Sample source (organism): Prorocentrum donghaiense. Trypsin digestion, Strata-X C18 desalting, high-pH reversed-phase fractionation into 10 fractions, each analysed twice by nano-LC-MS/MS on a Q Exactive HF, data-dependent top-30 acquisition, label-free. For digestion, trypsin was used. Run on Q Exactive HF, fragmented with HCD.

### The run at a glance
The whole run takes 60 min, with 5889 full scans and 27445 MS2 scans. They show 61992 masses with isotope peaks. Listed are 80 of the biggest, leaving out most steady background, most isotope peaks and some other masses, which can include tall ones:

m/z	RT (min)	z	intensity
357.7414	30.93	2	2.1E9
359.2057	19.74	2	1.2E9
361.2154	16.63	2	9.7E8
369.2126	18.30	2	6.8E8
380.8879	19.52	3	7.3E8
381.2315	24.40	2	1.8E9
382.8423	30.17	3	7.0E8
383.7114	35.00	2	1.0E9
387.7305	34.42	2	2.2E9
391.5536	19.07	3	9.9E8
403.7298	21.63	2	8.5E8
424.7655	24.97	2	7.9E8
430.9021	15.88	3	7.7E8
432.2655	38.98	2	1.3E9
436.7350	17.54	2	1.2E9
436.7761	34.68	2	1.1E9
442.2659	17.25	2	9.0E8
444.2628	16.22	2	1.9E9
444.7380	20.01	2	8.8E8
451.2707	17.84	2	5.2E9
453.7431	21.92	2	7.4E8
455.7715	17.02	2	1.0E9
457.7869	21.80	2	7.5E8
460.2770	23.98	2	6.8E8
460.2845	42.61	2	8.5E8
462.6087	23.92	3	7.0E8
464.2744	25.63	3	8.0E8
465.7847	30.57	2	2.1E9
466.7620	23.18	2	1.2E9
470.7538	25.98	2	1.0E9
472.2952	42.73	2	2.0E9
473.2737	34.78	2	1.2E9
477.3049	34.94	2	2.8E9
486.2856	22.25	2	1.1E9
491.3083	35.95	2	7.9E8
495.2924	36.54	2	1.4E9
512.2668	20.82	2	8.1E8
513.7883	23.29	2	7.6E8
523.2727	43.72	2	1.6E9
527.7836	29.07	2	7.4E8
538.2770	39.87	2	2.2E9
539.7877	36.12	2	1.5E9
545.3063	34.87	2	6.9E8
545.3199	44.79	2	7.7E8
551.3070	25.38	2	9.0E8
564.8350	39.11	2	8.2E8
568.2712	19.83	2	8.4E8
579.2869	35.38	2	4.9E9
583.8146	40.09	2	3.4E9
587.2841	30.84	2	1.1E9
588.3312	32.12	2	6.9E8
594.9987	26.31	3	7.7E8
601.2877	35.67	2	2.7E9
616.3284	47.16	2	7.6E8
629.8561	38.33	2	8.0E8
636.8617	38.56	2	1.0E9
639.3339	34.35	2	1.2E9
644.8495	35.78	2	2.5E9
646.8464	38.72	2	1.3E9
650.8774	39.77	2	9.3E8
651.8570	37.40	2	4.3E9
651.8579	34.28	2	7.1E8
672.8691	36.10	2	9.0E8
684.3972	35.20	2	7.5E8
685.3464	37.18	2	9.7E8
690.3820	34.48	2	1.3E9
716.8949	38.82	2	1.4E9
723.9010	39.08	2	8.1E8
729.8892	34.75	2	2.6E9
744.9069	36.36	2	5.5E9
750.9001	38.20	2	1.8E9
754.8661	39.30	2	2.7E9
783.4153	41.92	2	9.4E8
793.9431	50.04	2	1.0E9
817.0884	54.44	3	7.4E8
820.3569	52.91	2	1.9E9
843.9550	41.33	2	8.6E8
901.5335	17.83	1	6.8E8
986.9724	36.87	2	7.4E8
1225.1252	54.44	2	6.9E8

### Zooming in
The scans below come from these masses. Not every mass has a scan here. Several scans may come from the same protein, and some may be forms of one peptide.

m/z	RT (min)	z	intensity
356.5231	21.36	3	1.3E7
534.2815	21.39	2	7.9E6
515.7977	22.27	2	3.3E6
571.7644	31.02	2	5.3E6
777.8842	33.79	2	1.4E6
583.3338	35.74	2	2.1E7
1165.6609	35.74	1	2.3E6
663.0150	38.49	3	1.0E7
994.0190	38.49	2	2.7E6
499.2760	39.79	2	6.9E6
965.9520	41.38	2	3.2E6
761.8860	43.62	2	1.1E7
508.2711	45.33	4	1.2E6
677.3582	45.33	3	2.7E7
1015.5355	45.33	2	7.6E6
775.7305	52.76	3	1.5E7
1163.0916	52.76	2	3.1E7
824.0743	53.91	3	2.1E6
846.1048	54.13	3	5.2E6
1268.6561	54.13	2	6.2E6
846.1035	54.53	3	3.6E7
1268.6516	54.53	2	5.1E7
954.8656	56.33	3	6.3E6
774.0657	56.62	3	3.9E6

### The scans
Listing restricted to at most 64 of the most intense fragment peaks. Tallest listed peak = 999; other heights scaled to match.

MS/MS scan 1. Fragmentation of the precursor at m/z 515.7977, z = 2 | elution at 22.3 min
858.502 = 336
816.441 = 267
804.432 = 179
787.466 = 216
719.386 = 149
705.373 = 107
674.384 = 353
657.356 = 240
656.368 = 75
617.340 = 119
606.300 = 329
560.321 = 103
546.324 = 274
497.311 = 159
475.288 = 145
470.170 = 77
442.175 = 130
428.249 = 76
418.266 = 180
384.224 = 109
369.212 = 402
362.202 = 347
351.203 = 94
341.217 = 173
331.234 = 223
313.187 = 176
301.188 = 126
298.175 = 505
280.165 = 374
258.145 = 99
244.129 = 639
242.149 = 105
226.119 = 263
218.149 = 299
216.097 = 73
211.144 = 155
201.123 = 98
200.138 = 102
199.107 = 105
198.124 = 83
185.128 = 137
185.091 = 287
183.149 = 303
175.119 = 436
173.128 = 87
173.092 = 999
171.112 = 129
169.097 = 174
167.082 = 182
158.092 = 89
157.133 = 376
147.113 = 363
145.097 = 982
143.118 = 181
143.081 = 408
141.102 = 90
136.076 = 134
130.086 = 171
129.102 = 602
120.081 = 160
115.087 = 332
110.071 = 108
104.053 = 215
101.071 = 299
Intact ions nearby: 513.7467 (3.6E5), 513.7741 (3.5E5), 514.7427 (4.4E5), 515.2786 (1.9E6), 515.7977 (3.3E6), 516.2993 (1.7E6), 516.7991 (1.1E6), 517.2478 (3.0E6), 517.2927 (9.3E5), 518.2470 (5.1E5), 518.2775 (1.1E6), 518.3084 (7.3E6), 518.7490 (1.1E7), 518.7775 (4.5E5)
Proposed peptides:
1) TAAIQALSQK - high, 99%
From: Uncharacterized protein (PCOR1329_LOCUS3831, A0ABN9PLM6, Prorocentrum cordatum)
Peak assignments:
mz,ion
147.113,y1+
362.202,y3+
475.288,y4+
546.324,y5+
674.384,y6+
787.466,y7+
858.502,y8+
173.092,b2+
244.129,b3+
129.102,y1-H2O+
130.086,y1-NH3+
258.145,y2-NH3+
656.368,y6-H2O+
657.356,y6-NH3+
226.119,b3-H2O+
145.097,a2+
313.187,internal-AIQ
384.224,internal-AAIQ
101.071,imm(Q)

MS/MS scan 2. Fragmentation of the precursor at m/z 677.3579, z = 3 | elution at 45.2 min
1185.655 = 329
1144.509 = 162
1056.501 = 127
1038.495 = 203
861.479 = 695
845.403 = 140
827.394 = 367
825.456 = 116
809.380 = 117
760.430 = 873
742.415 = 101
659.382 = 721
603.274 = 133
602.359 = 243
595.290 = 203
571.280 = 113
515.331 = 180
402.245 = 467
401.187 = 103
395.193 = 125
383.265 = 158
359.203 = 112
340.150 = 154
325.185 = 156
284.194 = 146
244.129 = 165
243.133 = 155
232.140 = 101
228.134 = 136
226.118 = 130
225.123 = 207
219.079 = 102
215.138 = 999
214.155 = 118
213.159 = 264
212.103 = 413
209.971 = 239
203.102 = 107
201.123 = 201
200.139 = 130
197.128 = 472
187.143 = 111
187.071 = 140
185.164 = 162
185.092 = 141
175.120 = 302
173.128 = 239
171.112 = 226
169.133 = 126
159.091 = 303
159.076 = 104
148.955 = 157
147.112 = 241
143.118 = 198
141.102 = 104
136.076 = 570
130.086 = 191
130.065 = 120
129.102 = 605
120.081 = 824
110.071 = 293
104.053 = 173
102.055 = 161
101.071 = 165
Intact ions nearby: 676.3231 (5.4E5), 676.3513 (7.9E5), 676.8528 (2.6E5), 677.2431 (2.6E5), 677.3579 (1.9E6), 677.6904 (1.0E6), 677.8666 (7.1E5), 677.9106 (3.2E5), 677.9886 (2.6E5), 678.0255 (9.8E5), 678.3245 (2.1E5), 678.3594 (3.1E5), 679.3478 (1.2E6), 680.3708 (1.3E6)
Proposed peptides:
1) ELDMDKLPNITTGSLGLGR - high, 99%
From: 40S ribosomal protein S17 (PCOR1329_LOCUS47465, A0ABN9UD53, Prorocentrum cordatum)
Peak assignments:
mz,ion
175.120,y1+
232.140,y2+
402.245,y4+
515.331,y5+
602.359,y6+
659.382,y7+
760.430,y8+
861.479,y9+
1185.655,y12+
243.133,b2+
845.403,b7+
1056.501,b9+
742.415,y8-H2O+
225.123,b2-H2O+
340.150,b3-H2O+
827.394,b7-H2O+
1038.495,b9-H2O+
102.055,a1+
215.138,a2+
143.118,internal-LG-CO
159.076,internal-TG
171.112,internal-LG
173.128,internal-SL-CO
185.092,internal-TT-H2O
200.139,internal-NI-CO
201.123,internal-SL
203.102,internal-TT
212.103,internal-PN
228.134,internal-NI
244.129,internal-DK
284.194,internal-LGL
325.185,internal-LPN
104.053,imm(M)

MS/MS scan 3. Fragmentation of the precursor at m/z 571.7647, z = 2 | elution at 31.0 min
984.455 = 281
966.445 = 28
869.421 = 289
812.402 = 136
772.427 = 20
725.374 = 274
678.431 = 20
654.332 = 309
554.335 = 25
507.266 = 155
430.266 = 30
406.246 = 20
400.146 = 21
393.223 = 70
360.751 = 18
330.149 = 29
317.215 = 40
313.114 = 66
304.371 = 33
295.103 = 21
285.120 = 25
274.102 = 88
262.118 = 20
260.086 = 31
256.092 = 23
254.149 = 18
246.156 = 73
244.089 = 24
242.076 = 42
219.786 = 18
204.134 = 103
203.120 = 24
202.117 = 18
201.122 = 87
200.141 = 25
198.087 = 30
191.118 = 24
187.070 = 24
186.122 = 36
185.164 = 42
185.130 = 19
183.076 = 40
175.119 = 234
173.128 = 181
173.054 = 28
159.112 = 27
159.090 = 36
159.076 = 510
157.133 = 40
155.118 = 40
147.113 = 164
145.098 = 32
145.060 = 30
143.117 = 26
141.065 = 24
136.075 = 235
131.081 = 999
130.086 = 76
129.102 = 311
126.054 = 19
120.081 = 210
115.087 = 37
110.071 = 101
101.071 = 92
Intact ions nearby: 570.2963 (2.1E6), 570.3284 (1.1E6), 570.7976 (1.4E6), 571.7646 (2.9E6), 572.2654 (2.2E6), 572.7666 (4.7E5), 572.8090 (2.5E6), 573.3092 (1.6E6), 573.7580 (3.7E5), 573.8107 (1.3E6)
Proposed peptides:
1) SADGSAFNFAR - high, 99%
From: Chlorophyll a-chlorophyll c2-peridinin-protein (acpPC, A0A2U8YM03, Prorocentrum donghaiense)
Peak assignments:
mz,ion
175.119,y1+
246.156,y2+
393.223,y3+
507.266,y4+
654.332,y5+
725.374,y6+
812.402,y7+
869.421,y8+
984.455,y9+
159.076,b2+
274.102,b3+
966.445,y9-H2O+
141.065,b2-H2O+
256.092,b3-H2O+
313.114,b4-H2O+
400.146,b5-H2O+
131.081,a2+
145.060,internal-GS
173.054,internal-DG
187.070,internal-AD
242.076,internal-DGS-H2O
244.089,internal-ADG
260.086,internal-DGS
262.118,internal-FN
120.081,imm(F)

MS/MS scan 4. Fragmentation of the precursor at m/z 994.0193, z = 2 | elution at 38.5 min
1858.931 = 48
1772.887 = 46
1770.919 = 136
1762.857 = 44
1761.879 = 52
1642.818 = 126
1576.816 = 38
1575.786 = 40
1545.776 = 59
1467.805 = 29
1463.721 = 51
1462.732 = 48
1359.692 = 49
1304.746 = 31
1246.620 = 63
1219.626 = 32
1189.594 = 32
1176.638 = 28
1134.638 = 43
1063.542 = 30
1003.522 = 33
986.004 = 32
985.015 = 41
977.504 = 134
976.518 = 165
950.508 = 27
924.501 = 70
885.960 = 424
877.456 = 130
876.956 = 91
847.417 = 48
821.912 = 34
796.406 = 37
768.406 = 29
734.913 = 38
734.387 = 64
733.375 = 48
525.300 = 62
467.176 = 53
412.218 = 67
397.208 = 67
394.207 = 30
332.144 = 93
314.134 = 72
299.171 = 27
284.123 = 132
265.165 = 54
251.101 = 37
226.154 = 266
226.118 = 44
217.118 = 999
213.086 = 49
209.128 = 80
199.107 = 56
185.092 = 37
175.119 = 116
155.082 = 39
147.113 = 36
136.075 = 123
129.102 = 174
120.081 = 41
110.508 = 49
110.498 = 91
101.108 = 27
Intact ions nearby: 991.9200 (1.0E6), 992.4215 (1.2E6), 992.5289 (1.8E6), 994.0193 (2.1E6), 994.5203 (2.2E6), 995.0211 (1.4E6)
Proposed peptides:
1) KPGELGWRPIGLYSTDPT - high, 99%
From: Chlorophyll a-chlorophyll c2-peridinin-protein (acpPC, A0A2U8YM03, Prorocentrum donghaiense)
Peak assignments:
mz,ion
217.118,y2+
332.144,y3+
1219.626,y11+
1462.732,y13+
1761.879,y16+
1858.931,y17+
226.154,b2+
412.218,b4+
525.300,b5+
768.406,b7+
924.501,b8+
1134.638,b10+
1304.746,b12+
1467.805,b13+
1770.919,b16+
885.960,b16++
199.107,y2-H2O+
314.134,y3-H2O+
209.128,b2-NH3+
265.165,b3-H2O+
394.207,b4-H2O+
876.956,b16-H2O++
101.108,a1+
985.015,precursor-H2O++
155.082,internal-PG
185.092,internal-DP-CO
213.086,internal-DP
251.101,internal-YS
284.123,internal-PGE
397.208,internal-PGEL
467.176,internal-YSTD
136.075,imm(Y)
877.456,b16-H2O++ M+1

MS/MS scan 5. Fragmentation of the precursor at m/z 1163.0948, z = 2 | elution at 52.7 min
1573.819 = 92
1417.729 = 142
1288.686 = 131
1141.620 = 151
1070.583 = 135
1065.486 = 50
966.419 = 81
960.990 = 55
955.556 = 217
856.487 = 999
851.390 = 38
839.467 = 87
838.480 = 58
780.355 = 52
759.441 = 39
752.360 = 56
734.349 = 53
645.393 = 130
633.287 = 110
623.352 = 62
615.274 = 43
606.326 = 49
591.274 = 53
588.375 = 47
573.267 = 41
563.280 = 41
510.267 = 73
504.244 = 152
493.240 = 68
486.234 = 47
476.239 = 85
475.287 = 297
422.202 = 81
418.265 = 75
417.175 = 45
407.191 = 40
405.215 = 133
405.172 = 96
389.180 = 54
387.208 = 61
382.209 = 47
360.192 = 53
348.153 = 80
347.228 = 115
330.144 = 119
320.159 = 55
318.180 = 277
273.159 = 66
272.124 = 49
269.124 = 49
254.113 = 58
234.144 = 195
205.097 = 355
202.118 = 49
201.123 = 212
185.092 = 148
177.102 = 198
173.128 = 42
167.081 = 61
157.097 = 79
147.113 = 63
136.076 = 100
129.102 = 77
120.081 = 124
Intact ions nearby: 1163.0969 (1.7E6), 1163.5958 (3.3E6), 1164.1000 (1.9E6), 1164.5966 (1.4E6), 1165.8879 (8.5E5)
Proposed peptides:
1) GFLSPSYGVEFADVPNGLGALSK - high, 99%
From: Chlorophyll a-chlorophyll c2-peridinin-protein (acpPC, A0A2U8YM03, Prorocentrum donghaiense)
Peak assignments:
mz,ion
147.113,y1+
234.144,y2+
347.228,y3+
418.265,y4+
475.287,y5+
588.375,y6+
645.393,y7+
759.441,y8+
856.487,y9+
955.556,y10+
1070.583,y11+
1141.620,y12+
1288.686,y13+
1417.729,y14+
1573.819,y16+
960.990,y19++
205.097,b2+
318.180,b3+
405.215,b4+
752.360,b7+
129.102,y1-H2O+
838.480,y9-H2O+
839.467,y9-NH3+
734.349,b7-H2O+
177.102,a2+
157.097,internal-GV
167.081,internal-SP-H2O
173.128,internal-LS-CO
185.092,internal-SP
201.123,internal-LS
254.113,internal-SPS-H2O
269.124,internal-PNG
272.124,internal-SPS
320.159,internal-YGV
330.144,internal-PSY-H2O
348.153,internal-PSY
382.209,internal-PNGL
407.191,internal-SYGV
504.244,internal-PSYGV
510.267,internal-PNGLGA
633.287,internal-PSYGVE
120.081,imm(F)
136.076,imm(Y)

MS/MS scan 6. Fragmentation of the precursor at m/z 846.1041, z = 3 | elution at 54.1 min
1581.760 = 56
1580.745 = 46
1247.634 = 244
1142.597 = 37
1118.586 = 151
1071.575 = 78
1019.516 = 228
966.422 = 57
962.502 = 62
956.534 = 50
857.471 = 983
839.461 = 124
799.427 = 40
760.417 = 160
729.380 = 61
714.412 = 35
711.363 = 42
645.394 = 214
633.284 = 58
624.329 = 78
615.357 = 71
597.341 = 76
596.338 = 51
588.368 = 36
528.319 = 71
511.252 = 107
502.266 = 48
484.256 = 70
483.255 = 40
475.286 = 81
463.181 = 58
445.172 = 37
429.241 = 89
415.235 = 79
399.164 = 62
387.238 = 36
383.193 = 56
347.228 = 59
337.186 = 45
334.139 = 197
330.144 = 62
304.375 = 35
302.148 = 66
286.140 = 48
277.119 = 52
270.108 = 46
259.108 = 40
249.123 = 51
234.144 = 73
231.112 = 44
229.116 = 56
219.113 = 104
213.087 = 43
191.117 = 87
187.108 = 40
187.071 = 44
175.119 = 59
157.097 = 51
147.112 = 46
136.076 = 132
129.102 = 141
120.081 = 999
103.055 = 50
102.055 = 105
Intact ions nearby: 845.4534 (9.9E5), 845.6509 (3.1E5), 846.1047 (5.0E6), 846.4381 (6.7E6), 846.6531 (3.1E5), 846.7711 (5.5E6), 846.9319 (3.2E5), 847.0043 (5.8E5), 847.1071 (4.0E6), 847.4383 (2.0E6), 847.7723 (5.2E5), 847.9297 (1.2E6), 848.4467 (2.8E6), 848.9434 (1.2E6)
Against scan 5, the neutral mass is about 211.12 Da heavier. Recurring here: that scan's y1+, y2+, y3+, y5+, y6+ and y7+.
Proposed peptides:
1) LPGFLSPSYGVEFADVPN[Deamidated]GLGALSK - high, 99%
From: Chlorophyll a-chlorophyll c2-peridinin-protein (acpPC, A0A2U8YM03, Prorocentrum donghaiense)
Peak assignments:
mz,ion
147.112,y1+
234.144,y2+
347.228,y3+
475.286,y5+
588.368,y6+
645.394,y7+
760.417,y8+
857.471,y9+
429.241,y9++
956.534,y10+
1071.575,y11+
1142.597,y12+
415.235,b4+
528.319,b5+
615.357,b6+
799.427,b8+
962.502,b9+
1019.516,b10+
1118.586,b11+
1247.634,b12+
1580.745,b15+
129.102,y1-H2O+
839.461,y9-H2O+
597.341,b6-H2O+
387.238,a4+
157.097,internal-GV
187.071,internal-AD
191.117,internal-FA-CO
213.087,internal-PN[Deamidated]
219.113,internal-FA
229.116,internal-VE
249.123,internal-EF-CO
259.108,internal-EF-H2O
270.108,internal-PN[Deamidated]G
277.119,internal-EF
286.140,internal-GVE
302.148,internal-PGF
334.139,internal-FAD
383.193,internal-ADVP
463.181,internal-EFAD
502.266,internal-PGFLS
511.252,internal-PN[Deamidated]GLGA
633.284,internal-PSYGVE
102.055,imm(E)
120.081,imm(F)
136.076,imm(Y)
1581.760,b15+ M+1

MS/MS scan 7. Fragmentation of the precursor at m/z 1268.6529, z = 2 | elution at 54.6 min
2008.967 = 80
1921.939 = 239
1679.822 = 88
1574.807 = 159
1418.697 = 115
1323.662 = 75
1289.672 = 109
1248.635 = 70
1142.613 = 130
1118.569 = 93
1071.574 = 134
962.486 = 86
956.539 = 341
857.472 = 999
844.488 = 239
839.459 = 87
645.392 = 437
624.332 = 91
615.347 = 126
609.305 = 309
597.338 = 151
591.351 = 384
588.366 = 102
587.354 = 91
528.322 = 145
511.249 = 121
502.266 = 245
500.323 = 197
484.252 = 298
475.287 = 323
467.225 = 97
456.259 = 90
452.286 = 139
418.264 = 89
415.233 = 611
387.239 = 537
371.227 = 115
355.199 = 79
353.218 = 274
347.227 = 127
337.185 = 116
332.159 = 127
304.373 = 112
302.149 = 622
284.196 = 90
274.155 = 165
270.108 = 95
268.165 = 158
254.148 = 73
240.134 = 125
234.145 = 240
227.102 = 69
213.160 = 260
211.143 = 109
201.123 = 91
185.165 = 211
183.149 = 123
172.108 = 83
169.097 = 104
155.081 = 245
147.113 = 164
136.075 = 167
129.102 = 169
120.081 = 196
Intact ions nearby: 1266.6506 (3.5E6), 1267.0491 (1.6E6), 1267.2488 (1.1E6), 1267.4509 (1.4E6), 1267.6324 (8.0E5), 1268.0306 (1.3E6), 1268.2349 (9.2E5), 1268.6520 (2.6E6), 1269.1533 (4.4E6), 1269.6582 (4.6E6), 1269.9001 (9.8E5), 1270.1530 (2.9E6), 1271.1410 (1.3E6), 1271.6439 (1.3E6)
Same neutral mass as scan 6, in a different charge state. Shared peaks include that scan's y3+, y5+, y6+, y7+, y9+, y10+, y11+ and y12+.
Proposed peptides:
1) LPGFLSPSYGVEFADVPN[Deamidated]GLGALSK - high, 98%
From: Chlorophyll a-chlorophyll c2-peridinin-protein (acpPC, A0A2U8YM03, Prorocentrum donghaiense)
Peak assignments:
mz,ion
147.113,y1+
234.145,y2+
347.227,y3+
418.264,y4+
475.287,y5+
588.366,y6+
645.392,y7+
857.472,y9+
956.539,y10+
1071.574,y11+
1142.613,y12+
1289.672,y13+
1418.697,y14+
1574.807,y16+
1921.939,y19+
2008.967,y20+
211.143,b2+
268.165,b3+
415.233,b4+
528.322,b5+
615.347,b6+
962.486,b9+
1118.569,b11+
1679.822,b16+
129.102,y1-H2O+
839.459,y9-H2O+
597.338,b6-H2O+
183.149,a2+
387.239,a4+
500.323,a5+
587.354,a6+
155.081,internal-PG
201.123,internal-LS
270.108,internal-PN[Deamidated]G
302.149,internal-PGF
502.266,internal-PGFLS
511.249,internal-PN[Deamidated]GLGA
120.081,imm(F)
136.075,imm(Y)

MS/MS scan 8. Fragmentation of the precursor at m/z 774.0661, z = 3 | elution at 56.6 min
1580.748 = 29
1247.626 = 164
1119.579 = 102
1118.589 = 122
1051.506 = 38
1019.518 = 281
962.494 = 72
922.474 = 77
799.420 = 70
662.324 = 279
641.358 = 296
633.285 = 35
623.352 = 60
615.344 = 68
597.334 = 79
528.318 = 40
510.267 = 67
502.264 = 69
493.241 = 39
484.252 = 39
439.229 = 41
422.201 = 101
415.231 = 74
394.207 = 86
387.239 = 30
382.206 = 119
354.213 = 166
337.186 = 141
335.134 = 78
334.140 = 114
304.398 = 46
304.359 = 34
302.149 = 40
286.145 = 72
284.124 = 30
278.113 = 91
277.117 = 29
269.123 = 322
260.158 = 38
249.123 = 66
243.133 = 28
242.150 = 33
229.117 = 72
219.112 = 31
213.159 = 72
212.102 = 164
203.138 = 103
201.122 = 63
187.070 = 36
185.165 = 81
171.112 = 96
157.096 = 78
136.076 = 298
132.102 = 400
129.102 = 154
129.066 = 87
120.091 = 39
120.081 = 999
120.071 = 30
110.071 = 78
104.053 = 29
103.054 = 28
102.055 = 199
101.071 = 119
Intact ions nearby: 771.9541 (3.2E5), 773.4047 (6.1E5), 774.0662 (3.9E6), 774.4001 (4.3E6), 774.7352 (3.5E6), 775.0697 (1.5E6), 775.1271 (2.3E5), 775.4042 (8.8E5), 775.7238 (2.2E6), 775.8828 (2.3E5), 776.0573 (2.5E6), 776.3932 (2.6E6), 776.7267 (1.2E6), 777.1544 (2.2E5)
Relative to scan 6, the neutral mass is about 216.11 Da lighter. Recurring here: scan 6's b5+, b6+, b8+, b9+, b10+, b11+, b12+ and b15+. Moved by the same mass: scan 6's y9+ to 641.358 (y7+ here).
Proposed peptides:
1) LPGFLSPSYGVEFADVPNGLGAL - high, 99%
From: Chlorophyll a-chlorophyll c2-peridinin-protein (acpPC, A0A2U8YM03, Prorocentrum donghaiense)
Peak assignments:
mz,ion
132.102,y1+
203.138,y2+
260.158,y3+
641.358,y7+
415.231,b4+
528.318,b5+
615.344,b6+
799.420,b8+
962.494,b9+
1019.518,b10+
1118.589,b11+
1247.626,b12+
1580.748,b15+
242.150,y3-H2O+
597.334,b6-H2O+
387.239,a4+
101.071,internal-GA-CO
129.066,internal-GA
129.102,internal-GV-CO
157.096,internal-GV
171.112,internal-GL
187.070,internal-AD
201.122,internal-LS
212.102,internal-PN
219.112,internal-FA
229.117,internal-VE
249.123,internal-EF-CO
269.123,internal-PNG
277.117,internal-EF
302.149,internal-PGF
334.140,internal-FAD
382.206,internal-PNGL
439.229,internal-PNGLG
502.264,internal-PGFLS
510.267,internal-PNGLGA
633.285,internal-PSYGVE
102.055,imm(E)
120.081,imm(F)
136.076,imm(Y)

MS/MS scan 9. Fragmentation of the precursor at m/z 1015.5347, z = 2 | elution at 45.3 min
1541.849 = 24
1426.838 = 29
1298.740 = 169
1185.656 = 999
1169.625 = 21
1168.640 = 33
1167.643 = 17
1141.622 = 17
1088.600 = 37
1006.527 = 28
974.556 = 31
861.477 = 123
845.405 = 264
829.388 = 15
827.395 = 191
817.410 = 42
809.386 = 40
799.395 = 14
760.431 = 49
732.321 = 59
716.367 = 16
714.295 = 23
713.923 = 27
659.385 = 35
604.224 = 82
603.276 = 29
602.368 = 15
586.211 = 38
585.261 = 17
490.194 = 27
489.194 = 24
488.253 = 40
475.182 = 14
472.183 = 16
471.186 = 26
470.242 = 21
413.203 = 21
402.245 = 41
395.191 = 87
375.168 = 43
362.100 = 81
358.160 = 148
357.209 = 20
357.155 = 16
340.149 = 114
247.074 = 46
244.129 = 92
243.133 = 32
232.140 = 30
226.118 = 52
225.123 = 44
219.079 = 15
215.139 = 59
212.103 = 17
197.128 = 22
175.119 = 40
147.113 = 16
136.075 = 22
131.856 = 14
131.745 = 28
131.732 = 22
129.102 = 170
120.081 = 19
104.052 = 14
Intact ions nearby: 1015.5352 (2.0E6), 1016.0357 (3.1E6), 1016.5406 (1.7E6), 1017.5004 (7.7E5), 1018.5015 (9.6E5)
The same neutral mass as scan 2, in a different charge state and at about the same time. Shared peaks include that scan's y1+, y2+, y4+, y6+, y7+, y8+, y9+ and y12+.
Proposed peptides:
1) ELDMDKLPNITTGSLGLGR - high, 99%
From: 40S ribosomal protein S17 (PCOR1329_LOCUS47465, A0ABN9UD53, Prorocentrum cordatum)
Peak assignments:
mz,ion
175.119,y1+
232.140,y2+
402.245,y4+
602.368,y6+
659.385,y7+
760.431,y8+
861.477,y9+
974.556,y10+
1088.600,y11+
1185.656,y12+
1298.740,y13+
1426.838,y14+
713.923,y14++
1541.849,y15+
243.133,b2+
358.160,b3+
604.224,b5+
732.321,b6+
845.405,b7+
1167.643,y12-H2O+
1168.640,y12-NH3+
225.123,b2-H2O+
340.149,b3-H2O+
471.186,b4-H2O+
586.211,b5-H2O+
827.395,b7-H2O+
215.139,a2+
817.410,a7+
1006.527,precursor-H2O++
212.103,internal-PN
219.079,internal-DM-CO
244.129,internal-DK
247.074,internal-DM
362.100,internal-DMD
375.168,internal-MDK
475.182,internal-LDMD
488.253,internal-MDKL
490.194,internal-DMDK
104.052,imm(M)

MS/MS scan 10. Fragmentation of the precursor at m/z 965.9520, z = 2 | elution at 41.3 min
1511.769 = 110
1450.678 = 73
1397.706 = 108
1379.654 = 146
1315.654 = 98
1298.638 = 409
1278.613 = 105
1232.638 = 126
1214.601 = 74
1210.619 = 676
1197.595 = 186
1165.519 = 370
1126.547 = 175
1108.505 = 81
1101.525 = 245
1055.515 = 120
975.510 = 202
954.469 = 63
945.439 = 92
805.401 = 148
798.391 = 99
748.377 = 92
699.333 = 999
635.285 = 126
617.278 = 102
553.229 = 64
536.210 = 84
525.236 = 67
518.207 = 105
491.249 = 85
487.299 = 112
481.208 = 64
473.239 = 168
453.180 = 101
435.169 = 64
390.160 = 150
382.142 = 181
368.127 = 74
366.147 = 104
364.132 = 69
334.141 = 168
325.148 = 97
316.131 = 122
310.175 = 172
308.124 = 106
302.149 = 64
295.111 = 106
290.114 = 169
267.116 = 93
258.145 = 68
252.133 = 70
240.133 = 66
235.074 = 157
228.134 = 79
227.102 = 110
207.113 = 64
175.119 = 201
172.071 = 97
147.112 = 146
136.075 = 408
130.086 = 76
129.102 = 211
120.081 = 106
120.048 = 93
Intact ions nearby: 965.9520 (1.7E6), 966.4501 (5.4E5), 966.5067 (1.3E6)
Proposed peptides:
1) VSM[Oxidation]FATIGYM[Oxidation]VPEYYK - high, 99%
From: Chlorophyll a-chlorophyll c2-peridinin-protein (acpPC, A0A2U8YM03, Prorocentrum donghaiense)
Peak assignments:
mz,ion
147.112,y1+
310.175,y2+
473.239,y3+
699.333,y5+
798.391,y6+
945.439,y7+
1108.505,y8+
1165.519,y9+
1278.613,y10+
1379.654,y11+
1450.678,y12+
334.141,b3+
481.208,b4+
129.102,y1-H2O+
130.086,y1-NH3+
1101.525,y9-CH4SO+
1214.601,y10-CH4SO+
1315.654,y11-CH4SO+
316.131,b3-H2O+
635.285,b6-H2O+
748.377,b7-H2O+
805.401,b8-H2O+
364.132,internal-SM[Oxidation]F-H2O
366.147,internal-M[Oxidation]FA
368.127,internal-GYM[Oxidation]
382.142,internal-SM[Oxidation]F
453.180,internal-SM[Oxidation]FA
553.229,internal-PEYY
120.081,imm(F)
136.075,imm(Y)

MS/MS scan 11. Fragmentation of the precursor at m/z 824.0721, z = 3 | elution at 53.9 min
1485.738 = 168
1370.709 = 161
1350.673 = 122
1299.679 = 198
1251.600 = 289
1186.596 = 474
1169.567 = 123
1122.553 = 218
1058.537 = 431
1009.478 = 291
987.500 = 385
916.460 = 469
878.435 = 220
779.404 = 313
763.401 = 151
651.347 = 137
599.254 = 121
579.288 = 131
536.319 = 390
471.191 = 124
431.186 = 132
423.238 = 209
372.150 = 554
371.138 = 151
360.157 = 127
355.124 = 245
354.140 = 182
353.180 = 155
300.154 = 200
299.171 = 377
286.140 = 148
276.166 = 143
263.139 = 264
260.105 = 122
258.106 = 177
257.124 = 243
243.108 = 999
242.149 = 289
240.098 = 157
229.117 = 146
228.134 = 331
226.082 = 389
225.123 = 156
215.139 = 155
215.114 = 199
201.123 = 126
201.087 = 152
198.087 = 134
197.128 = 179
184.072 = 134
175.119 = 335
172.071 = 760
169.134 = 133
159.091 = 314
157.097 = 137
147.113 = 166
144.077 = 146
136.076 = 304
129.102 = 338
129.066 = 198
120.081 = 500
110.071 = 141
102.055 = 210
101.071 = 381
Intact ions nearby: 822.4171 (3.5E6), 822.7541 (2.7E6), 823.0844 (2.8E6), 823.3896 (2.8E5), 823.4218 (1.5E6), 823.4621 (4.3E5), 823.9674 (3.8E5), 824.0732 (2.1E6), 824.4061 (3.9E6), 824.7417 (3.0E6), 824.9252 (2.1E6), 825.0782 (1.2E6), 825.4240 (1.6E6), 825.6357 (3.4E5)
Proposed peptides:
1) NGAELQQMLDAIQAAHQDIFTR - fairly high, 90%
From: Uncharacterized protein (PCOR1329_LOCUS26864, A0ABN9S6A4, Prorocentrum cordatum)
Peak assignments:
mz,ion
175.119,y1+
276.166,y2+
423.238,y3+
536.319,y4+
651.347,y5+
779.404,y6+
916.460,y7+
987.500,y8+
1058.537,y9+
1186.596,y10+
1299.679,y11+
1370.709,y12+
1485.738,y13+
172.071,b2+
243.108,b3+
372.150,b4+
1169.567,y10-NH3+
226.082,b3-NH3+
354.140,b4-H2O+
355.124,b4-NH3+
144.077,a2+
215.114,a3+
129.066,internal-GA
201.087,internal-AE
201.123,internal-LD-CO
229.117,internal-LD
240.098,internal-GAE-H2O
242.149,internal-LQ
257.124,internal-QQ
258.106,internal-GAE
260.105,internal-QM
300.154,internal-LDA
360.157,internal-MLD
101.071,imm(Q)
102.055,imm(E)
110.071,imm(H)
120.081,imm(F)

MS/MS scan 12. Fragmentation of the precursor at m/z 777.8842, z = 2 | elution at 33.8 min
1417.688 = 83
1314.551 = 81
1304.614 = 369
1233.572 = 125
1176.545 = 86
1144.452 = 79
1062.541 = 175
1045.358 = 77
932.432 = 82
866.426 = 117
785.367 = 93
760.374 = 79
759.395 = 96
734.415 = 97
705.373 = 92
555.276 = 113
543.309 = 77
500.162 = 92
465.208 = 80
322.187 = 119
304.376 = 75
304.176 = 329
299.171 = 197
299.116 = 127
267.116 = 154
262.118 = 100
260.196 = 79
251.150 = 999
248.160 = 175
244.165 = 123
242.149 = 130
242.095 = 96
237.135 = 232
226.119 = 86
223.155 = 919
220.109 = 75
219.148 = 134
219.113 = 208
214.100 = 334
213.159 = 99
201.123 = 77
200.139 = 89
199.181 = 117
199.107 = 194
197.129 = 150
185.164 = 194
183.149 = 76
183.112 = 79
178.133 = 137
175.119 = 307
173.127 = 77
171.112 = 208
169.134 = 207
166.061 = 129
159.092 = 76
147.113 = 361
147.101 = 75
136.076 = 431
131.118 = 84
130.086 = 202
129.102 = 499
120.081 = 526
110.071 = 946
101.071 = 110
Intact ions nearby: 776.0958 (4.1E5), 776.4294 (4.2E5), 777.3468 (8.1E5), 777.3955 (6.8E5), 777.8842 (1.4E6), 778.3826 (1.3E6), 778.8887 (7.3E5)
Proposed peptides: unassigned

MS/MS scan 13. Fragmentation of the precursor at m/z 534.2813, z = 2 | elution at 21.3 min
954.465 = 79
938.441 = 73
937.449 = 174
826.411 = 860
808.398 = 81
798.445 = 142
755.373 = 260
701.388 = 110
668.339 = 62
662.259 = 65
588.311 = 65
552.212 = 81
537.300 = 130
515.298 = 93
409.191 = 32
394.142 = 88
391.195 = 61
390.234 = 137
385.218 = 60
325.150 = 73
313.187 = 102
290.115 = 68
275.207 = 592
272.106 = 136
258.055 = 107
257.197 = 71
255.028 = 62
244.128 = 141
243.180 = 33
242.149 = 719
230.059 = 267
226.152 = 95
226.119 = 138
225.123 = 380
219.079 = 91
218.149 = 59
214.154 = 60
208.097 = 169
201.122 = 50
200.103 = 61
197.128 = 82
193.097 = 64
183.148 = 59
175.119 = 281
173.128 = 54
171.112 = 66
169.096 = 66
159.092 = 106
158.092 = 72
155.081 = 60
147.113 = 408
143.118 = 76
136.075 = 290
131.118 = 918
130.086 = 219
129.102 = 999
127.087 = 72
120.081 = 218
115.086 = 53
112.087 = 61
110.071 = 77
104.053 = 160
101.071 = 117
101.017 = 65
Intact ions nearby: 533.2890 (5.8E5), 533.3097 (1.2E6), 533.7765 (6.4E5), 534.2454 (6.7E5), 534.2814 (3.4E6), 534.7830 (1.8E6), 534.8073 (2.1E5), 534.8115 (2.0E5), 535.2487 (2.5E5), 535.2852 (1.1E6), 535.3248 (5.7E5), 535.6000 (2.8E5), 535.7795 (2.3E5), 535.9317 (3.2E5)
Proposed peptides:
1) LQASMFDKK - high, 99%
From: ATP synthase F1 complex delta/epsilon subunit N-terminal domain-containing protein (PCOR1329_LOCUS62946, A0ABN9W2Q0, Prorocentrum cordatum)
Peak assignments:
mz,ion
147.113,y1+
275.207,y2+
390.234,y3+
537.300,y4+
668.339,y5+
755.373,y6+
826.411,y7+
954.465,y8+
242.149,b2+
313.187,b3+
129.102,y1-H2O+
130.086,y1-NH3+
257.197,y2-H2O+
808.398,y7-H2O+
937.449,y8-NH3+
225.123,b2-NH3+
214.154,a2+
200.103,internal-QA
219.079,internal-SM
244.128,internal-DK
272.106,internal-ASM-H2O
290.115,internal-ASM
391.195,internal-FDK
394.142,internal-MFD
101.071,imm(Q)
104.053,imm(M)
120.081,imm(F)

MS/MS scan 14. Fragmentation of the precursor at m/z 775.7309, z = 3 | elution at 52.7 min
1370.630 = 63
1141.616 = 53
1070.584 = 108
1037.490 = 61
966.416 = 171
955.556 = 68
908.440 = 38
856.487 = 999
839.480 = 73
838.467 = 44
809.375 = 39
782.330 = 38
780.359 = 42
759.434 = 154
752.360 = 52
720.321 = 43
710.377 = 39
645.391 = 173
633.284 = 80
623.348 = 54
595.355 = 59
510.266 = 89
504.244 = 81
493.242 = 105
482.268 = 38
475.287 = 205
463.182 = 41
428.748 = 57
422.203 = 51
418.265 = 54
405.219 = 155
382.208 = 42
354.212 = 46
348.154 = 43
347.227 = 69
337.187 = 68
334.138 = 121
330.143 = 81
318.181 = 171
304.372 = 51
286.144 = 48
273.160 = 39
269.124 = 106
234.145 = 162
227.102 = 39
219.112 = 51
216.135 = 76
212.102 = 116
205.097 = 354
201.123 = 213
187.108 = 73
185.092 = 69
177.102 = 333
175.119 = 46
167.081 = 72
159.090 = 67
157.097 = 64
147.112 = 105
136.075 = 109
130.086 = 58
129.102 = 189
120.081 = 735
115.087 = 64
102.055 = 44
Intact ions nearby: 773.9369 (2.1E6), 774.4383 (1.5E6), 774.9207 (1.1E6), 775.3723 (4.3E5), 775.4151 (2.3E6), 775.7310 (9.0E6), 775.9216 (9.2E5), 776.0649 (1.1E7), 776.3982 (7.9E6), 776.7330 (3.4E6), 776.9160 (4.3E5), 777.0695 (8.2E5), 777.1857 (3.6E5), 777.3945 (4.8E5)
The same neutral mass as scan 5, in a different charge state and at about the same time. Shared peaks include scan 5's y4+, y5+, y7+, y8+, y9+, y10+, y11+ and y12+.
Proposed peptides:
1) GFLSPSYGVEFADVPNGLGALSK - high, 99%
From: Chlorophyll a-chlorophyll c2-peridinin-protein (acpPC, A0A2U8YM03, Prorocentrum donghaiense)
Peak assignments:
mz,ion
147.112,y1+
234.145,y2+
347.227,y3+
418.265,y4+
475.287,y5+
645.391,y7+
759.434,y8+
856.487,y9+
428.748,y9++
955.556,y10+
1070.584,y11+
1141.616,y12+
205.097,b2+
318.181,b3+
752.360,b7+
809.375,b8+
1037.490,b10+
1370.630,b13+
129.102,y1-H2O+
130.086,y1-NH3+
216.135,y2-H2O+
201.123,y4-NH3++
177.102,a2+
157.097,internal-GV
167.081,internal-SP-H2O
185.092,internal-SP
212.102,internal-PN
219.112,internal-FA
269.124,internal-PNG
330.143,internal-PSY-H2O
334.138,internal-FAD
348.154,internal-PSY
382.208,internal-PNGL
463.182,internal-EFAD
504.244,internal-PSYGV
510.266,internal-PNGLGA
633.284,internal-PSYGVE
102.055,imm(E)
120.081,imm(F)
136.075,imm(Y)

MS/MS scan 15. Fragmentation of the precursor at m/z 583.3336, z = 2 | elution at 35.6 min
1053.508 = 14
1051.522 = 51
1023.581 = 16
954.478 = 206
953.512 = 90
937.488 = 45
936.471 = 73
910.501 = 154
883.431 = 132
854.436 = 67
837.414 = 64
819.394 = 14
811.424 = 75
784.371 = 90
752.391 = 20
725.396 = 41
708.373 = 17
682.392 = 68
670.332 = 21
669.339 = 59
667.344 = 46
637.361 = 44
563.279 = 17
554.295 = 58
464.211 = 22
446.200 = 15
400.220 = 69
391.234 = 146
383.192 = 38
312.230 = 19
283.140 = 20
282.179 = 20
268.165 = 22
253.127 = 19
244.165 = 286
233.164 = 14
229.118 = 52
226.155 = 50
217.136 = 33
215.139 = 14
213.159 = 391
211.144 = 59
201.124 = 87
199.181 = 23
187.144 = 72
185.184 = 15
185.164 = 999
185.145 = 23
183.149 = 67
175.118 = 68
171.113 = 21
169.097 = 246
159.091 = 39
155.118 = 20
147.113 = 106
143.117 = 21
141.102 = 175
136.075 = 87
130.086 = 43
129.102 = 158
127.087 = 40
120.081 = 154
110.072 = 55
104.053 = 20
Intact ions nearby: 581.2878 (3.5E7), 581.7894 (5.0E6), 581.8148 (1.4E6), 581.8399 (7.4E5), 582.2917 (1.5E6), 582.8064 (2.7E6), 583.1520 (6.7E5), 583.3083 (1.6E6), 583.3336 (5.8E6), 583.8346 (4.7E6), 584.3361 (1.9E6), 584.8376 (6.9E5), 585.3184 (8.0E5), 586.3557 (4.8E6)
Proposed peptides:
1) VIVEK[Carbamyl]YFPK - fairly high, 90%
From: 40S ribosomal protein S17 (PCOR1329_LOCUS47465, A0ABN9UD53, Prorocentrum cordatum)
Peak assignments:
mz,ion
147.113,y1+
244.165,y2+
391.234,y3+
554.295,y4+
725.396,y5+
854.436,y6+
953.512,y7+
213.159,b2+
312.230,b3+
129.102,y1-H2O+
130.086,y1-NH3+
226.155,y2-H2O+
708.373,y5-NH3+
837.414,y6-NH3+
936.471,y7-NH3+
185.164,a2+
201.124,internal-VE-CO
229.118,internal-VE
400.220,internal-VEK[Carbamyl]
446.200,internal-EK[Carbamyl]Y-H2O
464.211,internal-EK[Carbamyl]Y
563.279,internal-VEK[Carbamyl]Y
120.081,imm(F)
136.075,imm(Y)

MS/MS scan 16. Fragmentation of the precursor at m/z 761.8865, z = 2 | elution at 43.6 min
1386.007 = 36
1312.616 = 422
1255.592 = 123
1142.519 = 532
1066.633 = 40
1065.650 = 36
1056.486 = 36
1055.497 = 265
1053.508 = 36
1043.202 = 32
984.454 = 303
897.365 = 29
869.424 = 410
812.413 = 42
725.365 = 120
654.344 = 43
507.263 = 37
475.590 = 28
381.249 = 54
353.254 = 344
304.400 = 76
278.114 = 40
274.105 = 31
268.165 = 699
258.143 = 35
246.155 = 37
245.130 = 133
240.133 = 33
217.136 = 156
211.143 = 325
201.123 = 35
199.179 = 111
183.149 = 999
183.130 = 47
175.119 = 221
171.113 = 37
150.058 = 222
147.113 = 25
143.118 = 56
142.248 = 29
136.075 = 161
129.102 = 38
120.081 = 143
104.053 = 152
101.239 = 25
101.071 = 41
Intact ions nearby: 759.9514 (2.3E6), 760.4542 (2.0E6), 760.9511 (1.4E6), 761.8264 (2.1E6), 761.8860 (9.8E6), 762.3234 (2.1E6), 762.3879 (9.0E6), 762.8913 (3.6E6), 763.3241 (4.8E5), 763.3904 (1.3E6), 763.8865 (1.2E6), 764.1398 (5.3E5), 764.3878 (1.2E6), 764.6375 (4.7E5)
Relative to scan 3, the neutral mass is about 380.24 Da heavier. Recurring here: scan 3's y1+, y2+, y4+, y6+, y7+ and y9+. Moved by the same mass: that scan's b3+ to 654.344 (b7+ here).
Proposed peptides:
1) PLGLSADGSAFNFAR - high, 99%
From: Chlorophyll a-chlorophyll c2-peridinin-protein (acpPC, A0A2U8YM03, Prorocentrum donghaiense)
Peak assignments:
mz,ion
175.119,y1+
246.155,y2+
507.263,y4+
725.365,y6+
812.413,y7+
984.454,y9+
1055.497,y10+
1142.519,y11+
1255.592,y12+
1312.616,y13+
211.143,b2+
268.165,b3+
381.249,b4+
654.344,b7+
869.424,b10+
183.149,a2+
353.254,a4+
143.118,internal-LG-CO
171.113,internal-LG
201.123,internal-LS
240.133,internal-GLS-H2O
258.143,internal-GLS
274.105,internal-SAD
120.081,imm(F)

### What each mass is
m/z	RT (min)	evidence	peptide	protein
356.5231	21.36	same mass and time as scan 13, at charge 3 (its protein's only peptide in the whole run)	LQASMFDKK	ATP synthase F1 complex delta/epsilon subunit N-terminal domain-containing protein (A0ABN9W2Q0) (rests on one peptide)
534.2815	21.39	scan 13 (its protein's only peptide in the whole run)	LQASMFDKK	ATP synthase F1 complex delta/epsilon subunit N-terminal domain-containing protein (A0ABN9W2Q0) (rests on one peptide)
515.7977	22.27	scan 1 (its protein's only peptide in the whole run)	TAAIQALSQK	Uncharacterized protein (A0ABN9PLM6) (rests on one peptide)
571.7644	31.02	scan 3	SADGSAFNFAR	acpPC
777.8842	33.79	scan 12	not assigned	-
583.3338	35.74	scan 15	VIVEK[Carbamyl]YFPK	40S ribosomal protein S17 (A0ABN9UD53)
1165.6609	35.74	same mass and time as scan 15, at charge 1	VIVEK[Carbamyl]YFPK	40S ribosomal protein S17 (A0ABN9UD53)
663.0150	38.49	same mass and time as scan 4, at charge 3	KPGELGWRPIGLYSTDPT	acpPC
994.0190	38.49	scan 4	KPGELGWRPIGLYSTDPT	acpPC
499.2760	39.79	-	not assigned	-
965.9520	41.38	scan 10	VSM[Oxidation]FATIGYM[Oxidation]VPEYYK	acpPC
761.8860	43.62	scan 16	PLGLSADGSAFNFAR	acpPC
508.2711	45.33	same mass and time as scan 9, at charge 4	ELDMDKLPNITTGSLGLGR	40S ribosomal protein S17 (A0ABN9UD53)
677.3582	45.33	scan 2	ELDMDKLPNITTGSLGLGR	40S ribosomal protein S17 (A0ABN9UD53)
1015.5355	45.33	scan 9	ELDMDKLPNITTGSLGLGR	40S ribosomal protein S17 (A0ABN9UD53)
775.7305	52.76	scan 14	GFLSPSYGVEFADVPNGLGALSK	acpPC
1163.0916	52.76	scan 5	GFLSPSYGVEFADVPNGLGALSK	acpPC
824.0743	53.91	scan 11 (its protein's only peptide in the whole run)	NGAELQQMLDAIQAAHQDIFTR	Uncharacterized protein (A0ABN9S6A4) (rests on one peptide)
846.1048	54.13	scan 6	LPGFLSPSYGVEFADVPN[Deamidated]GLGALSK	acpPC
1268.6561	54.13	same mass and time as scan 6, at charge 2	LPGFLSPSYGVEFADVPN[Deamidated]GLGALSK	acpPC
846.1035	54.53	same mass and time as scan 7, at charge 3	LPGFLSPSYGVEFADVPN[Deamidated]GLGALSK	acpPC
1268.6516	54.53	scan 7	LPGFLSPSYGVEFADVPN[Deamidated]GLGALSK	acpPC
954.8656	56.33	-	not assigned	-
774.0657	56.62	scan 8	LPGFLSPSYGVEFADVPNGLGAL	acpPC

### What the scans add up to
- Scans 2, 9 and 15: 2 peptides of 40S ribosomal protein S17 (PCOR1329_LOCUS47465, A0ABN9UD53, Prorocentrum cordatum). These scans cover residues 15-23 and 108-126 of its 131 residues.
- Scans 3, 4, 5, 6, 7, 8, 10, 14 and 16: 7 peptides of Chlorophyll a-chlorophyll c2-peridinin-protein (acpPC, A0A2U8YM03, Prorocentrum donghaiense). These scans cover residues 85-102, 165-179 and 190-230 of its 498 residues.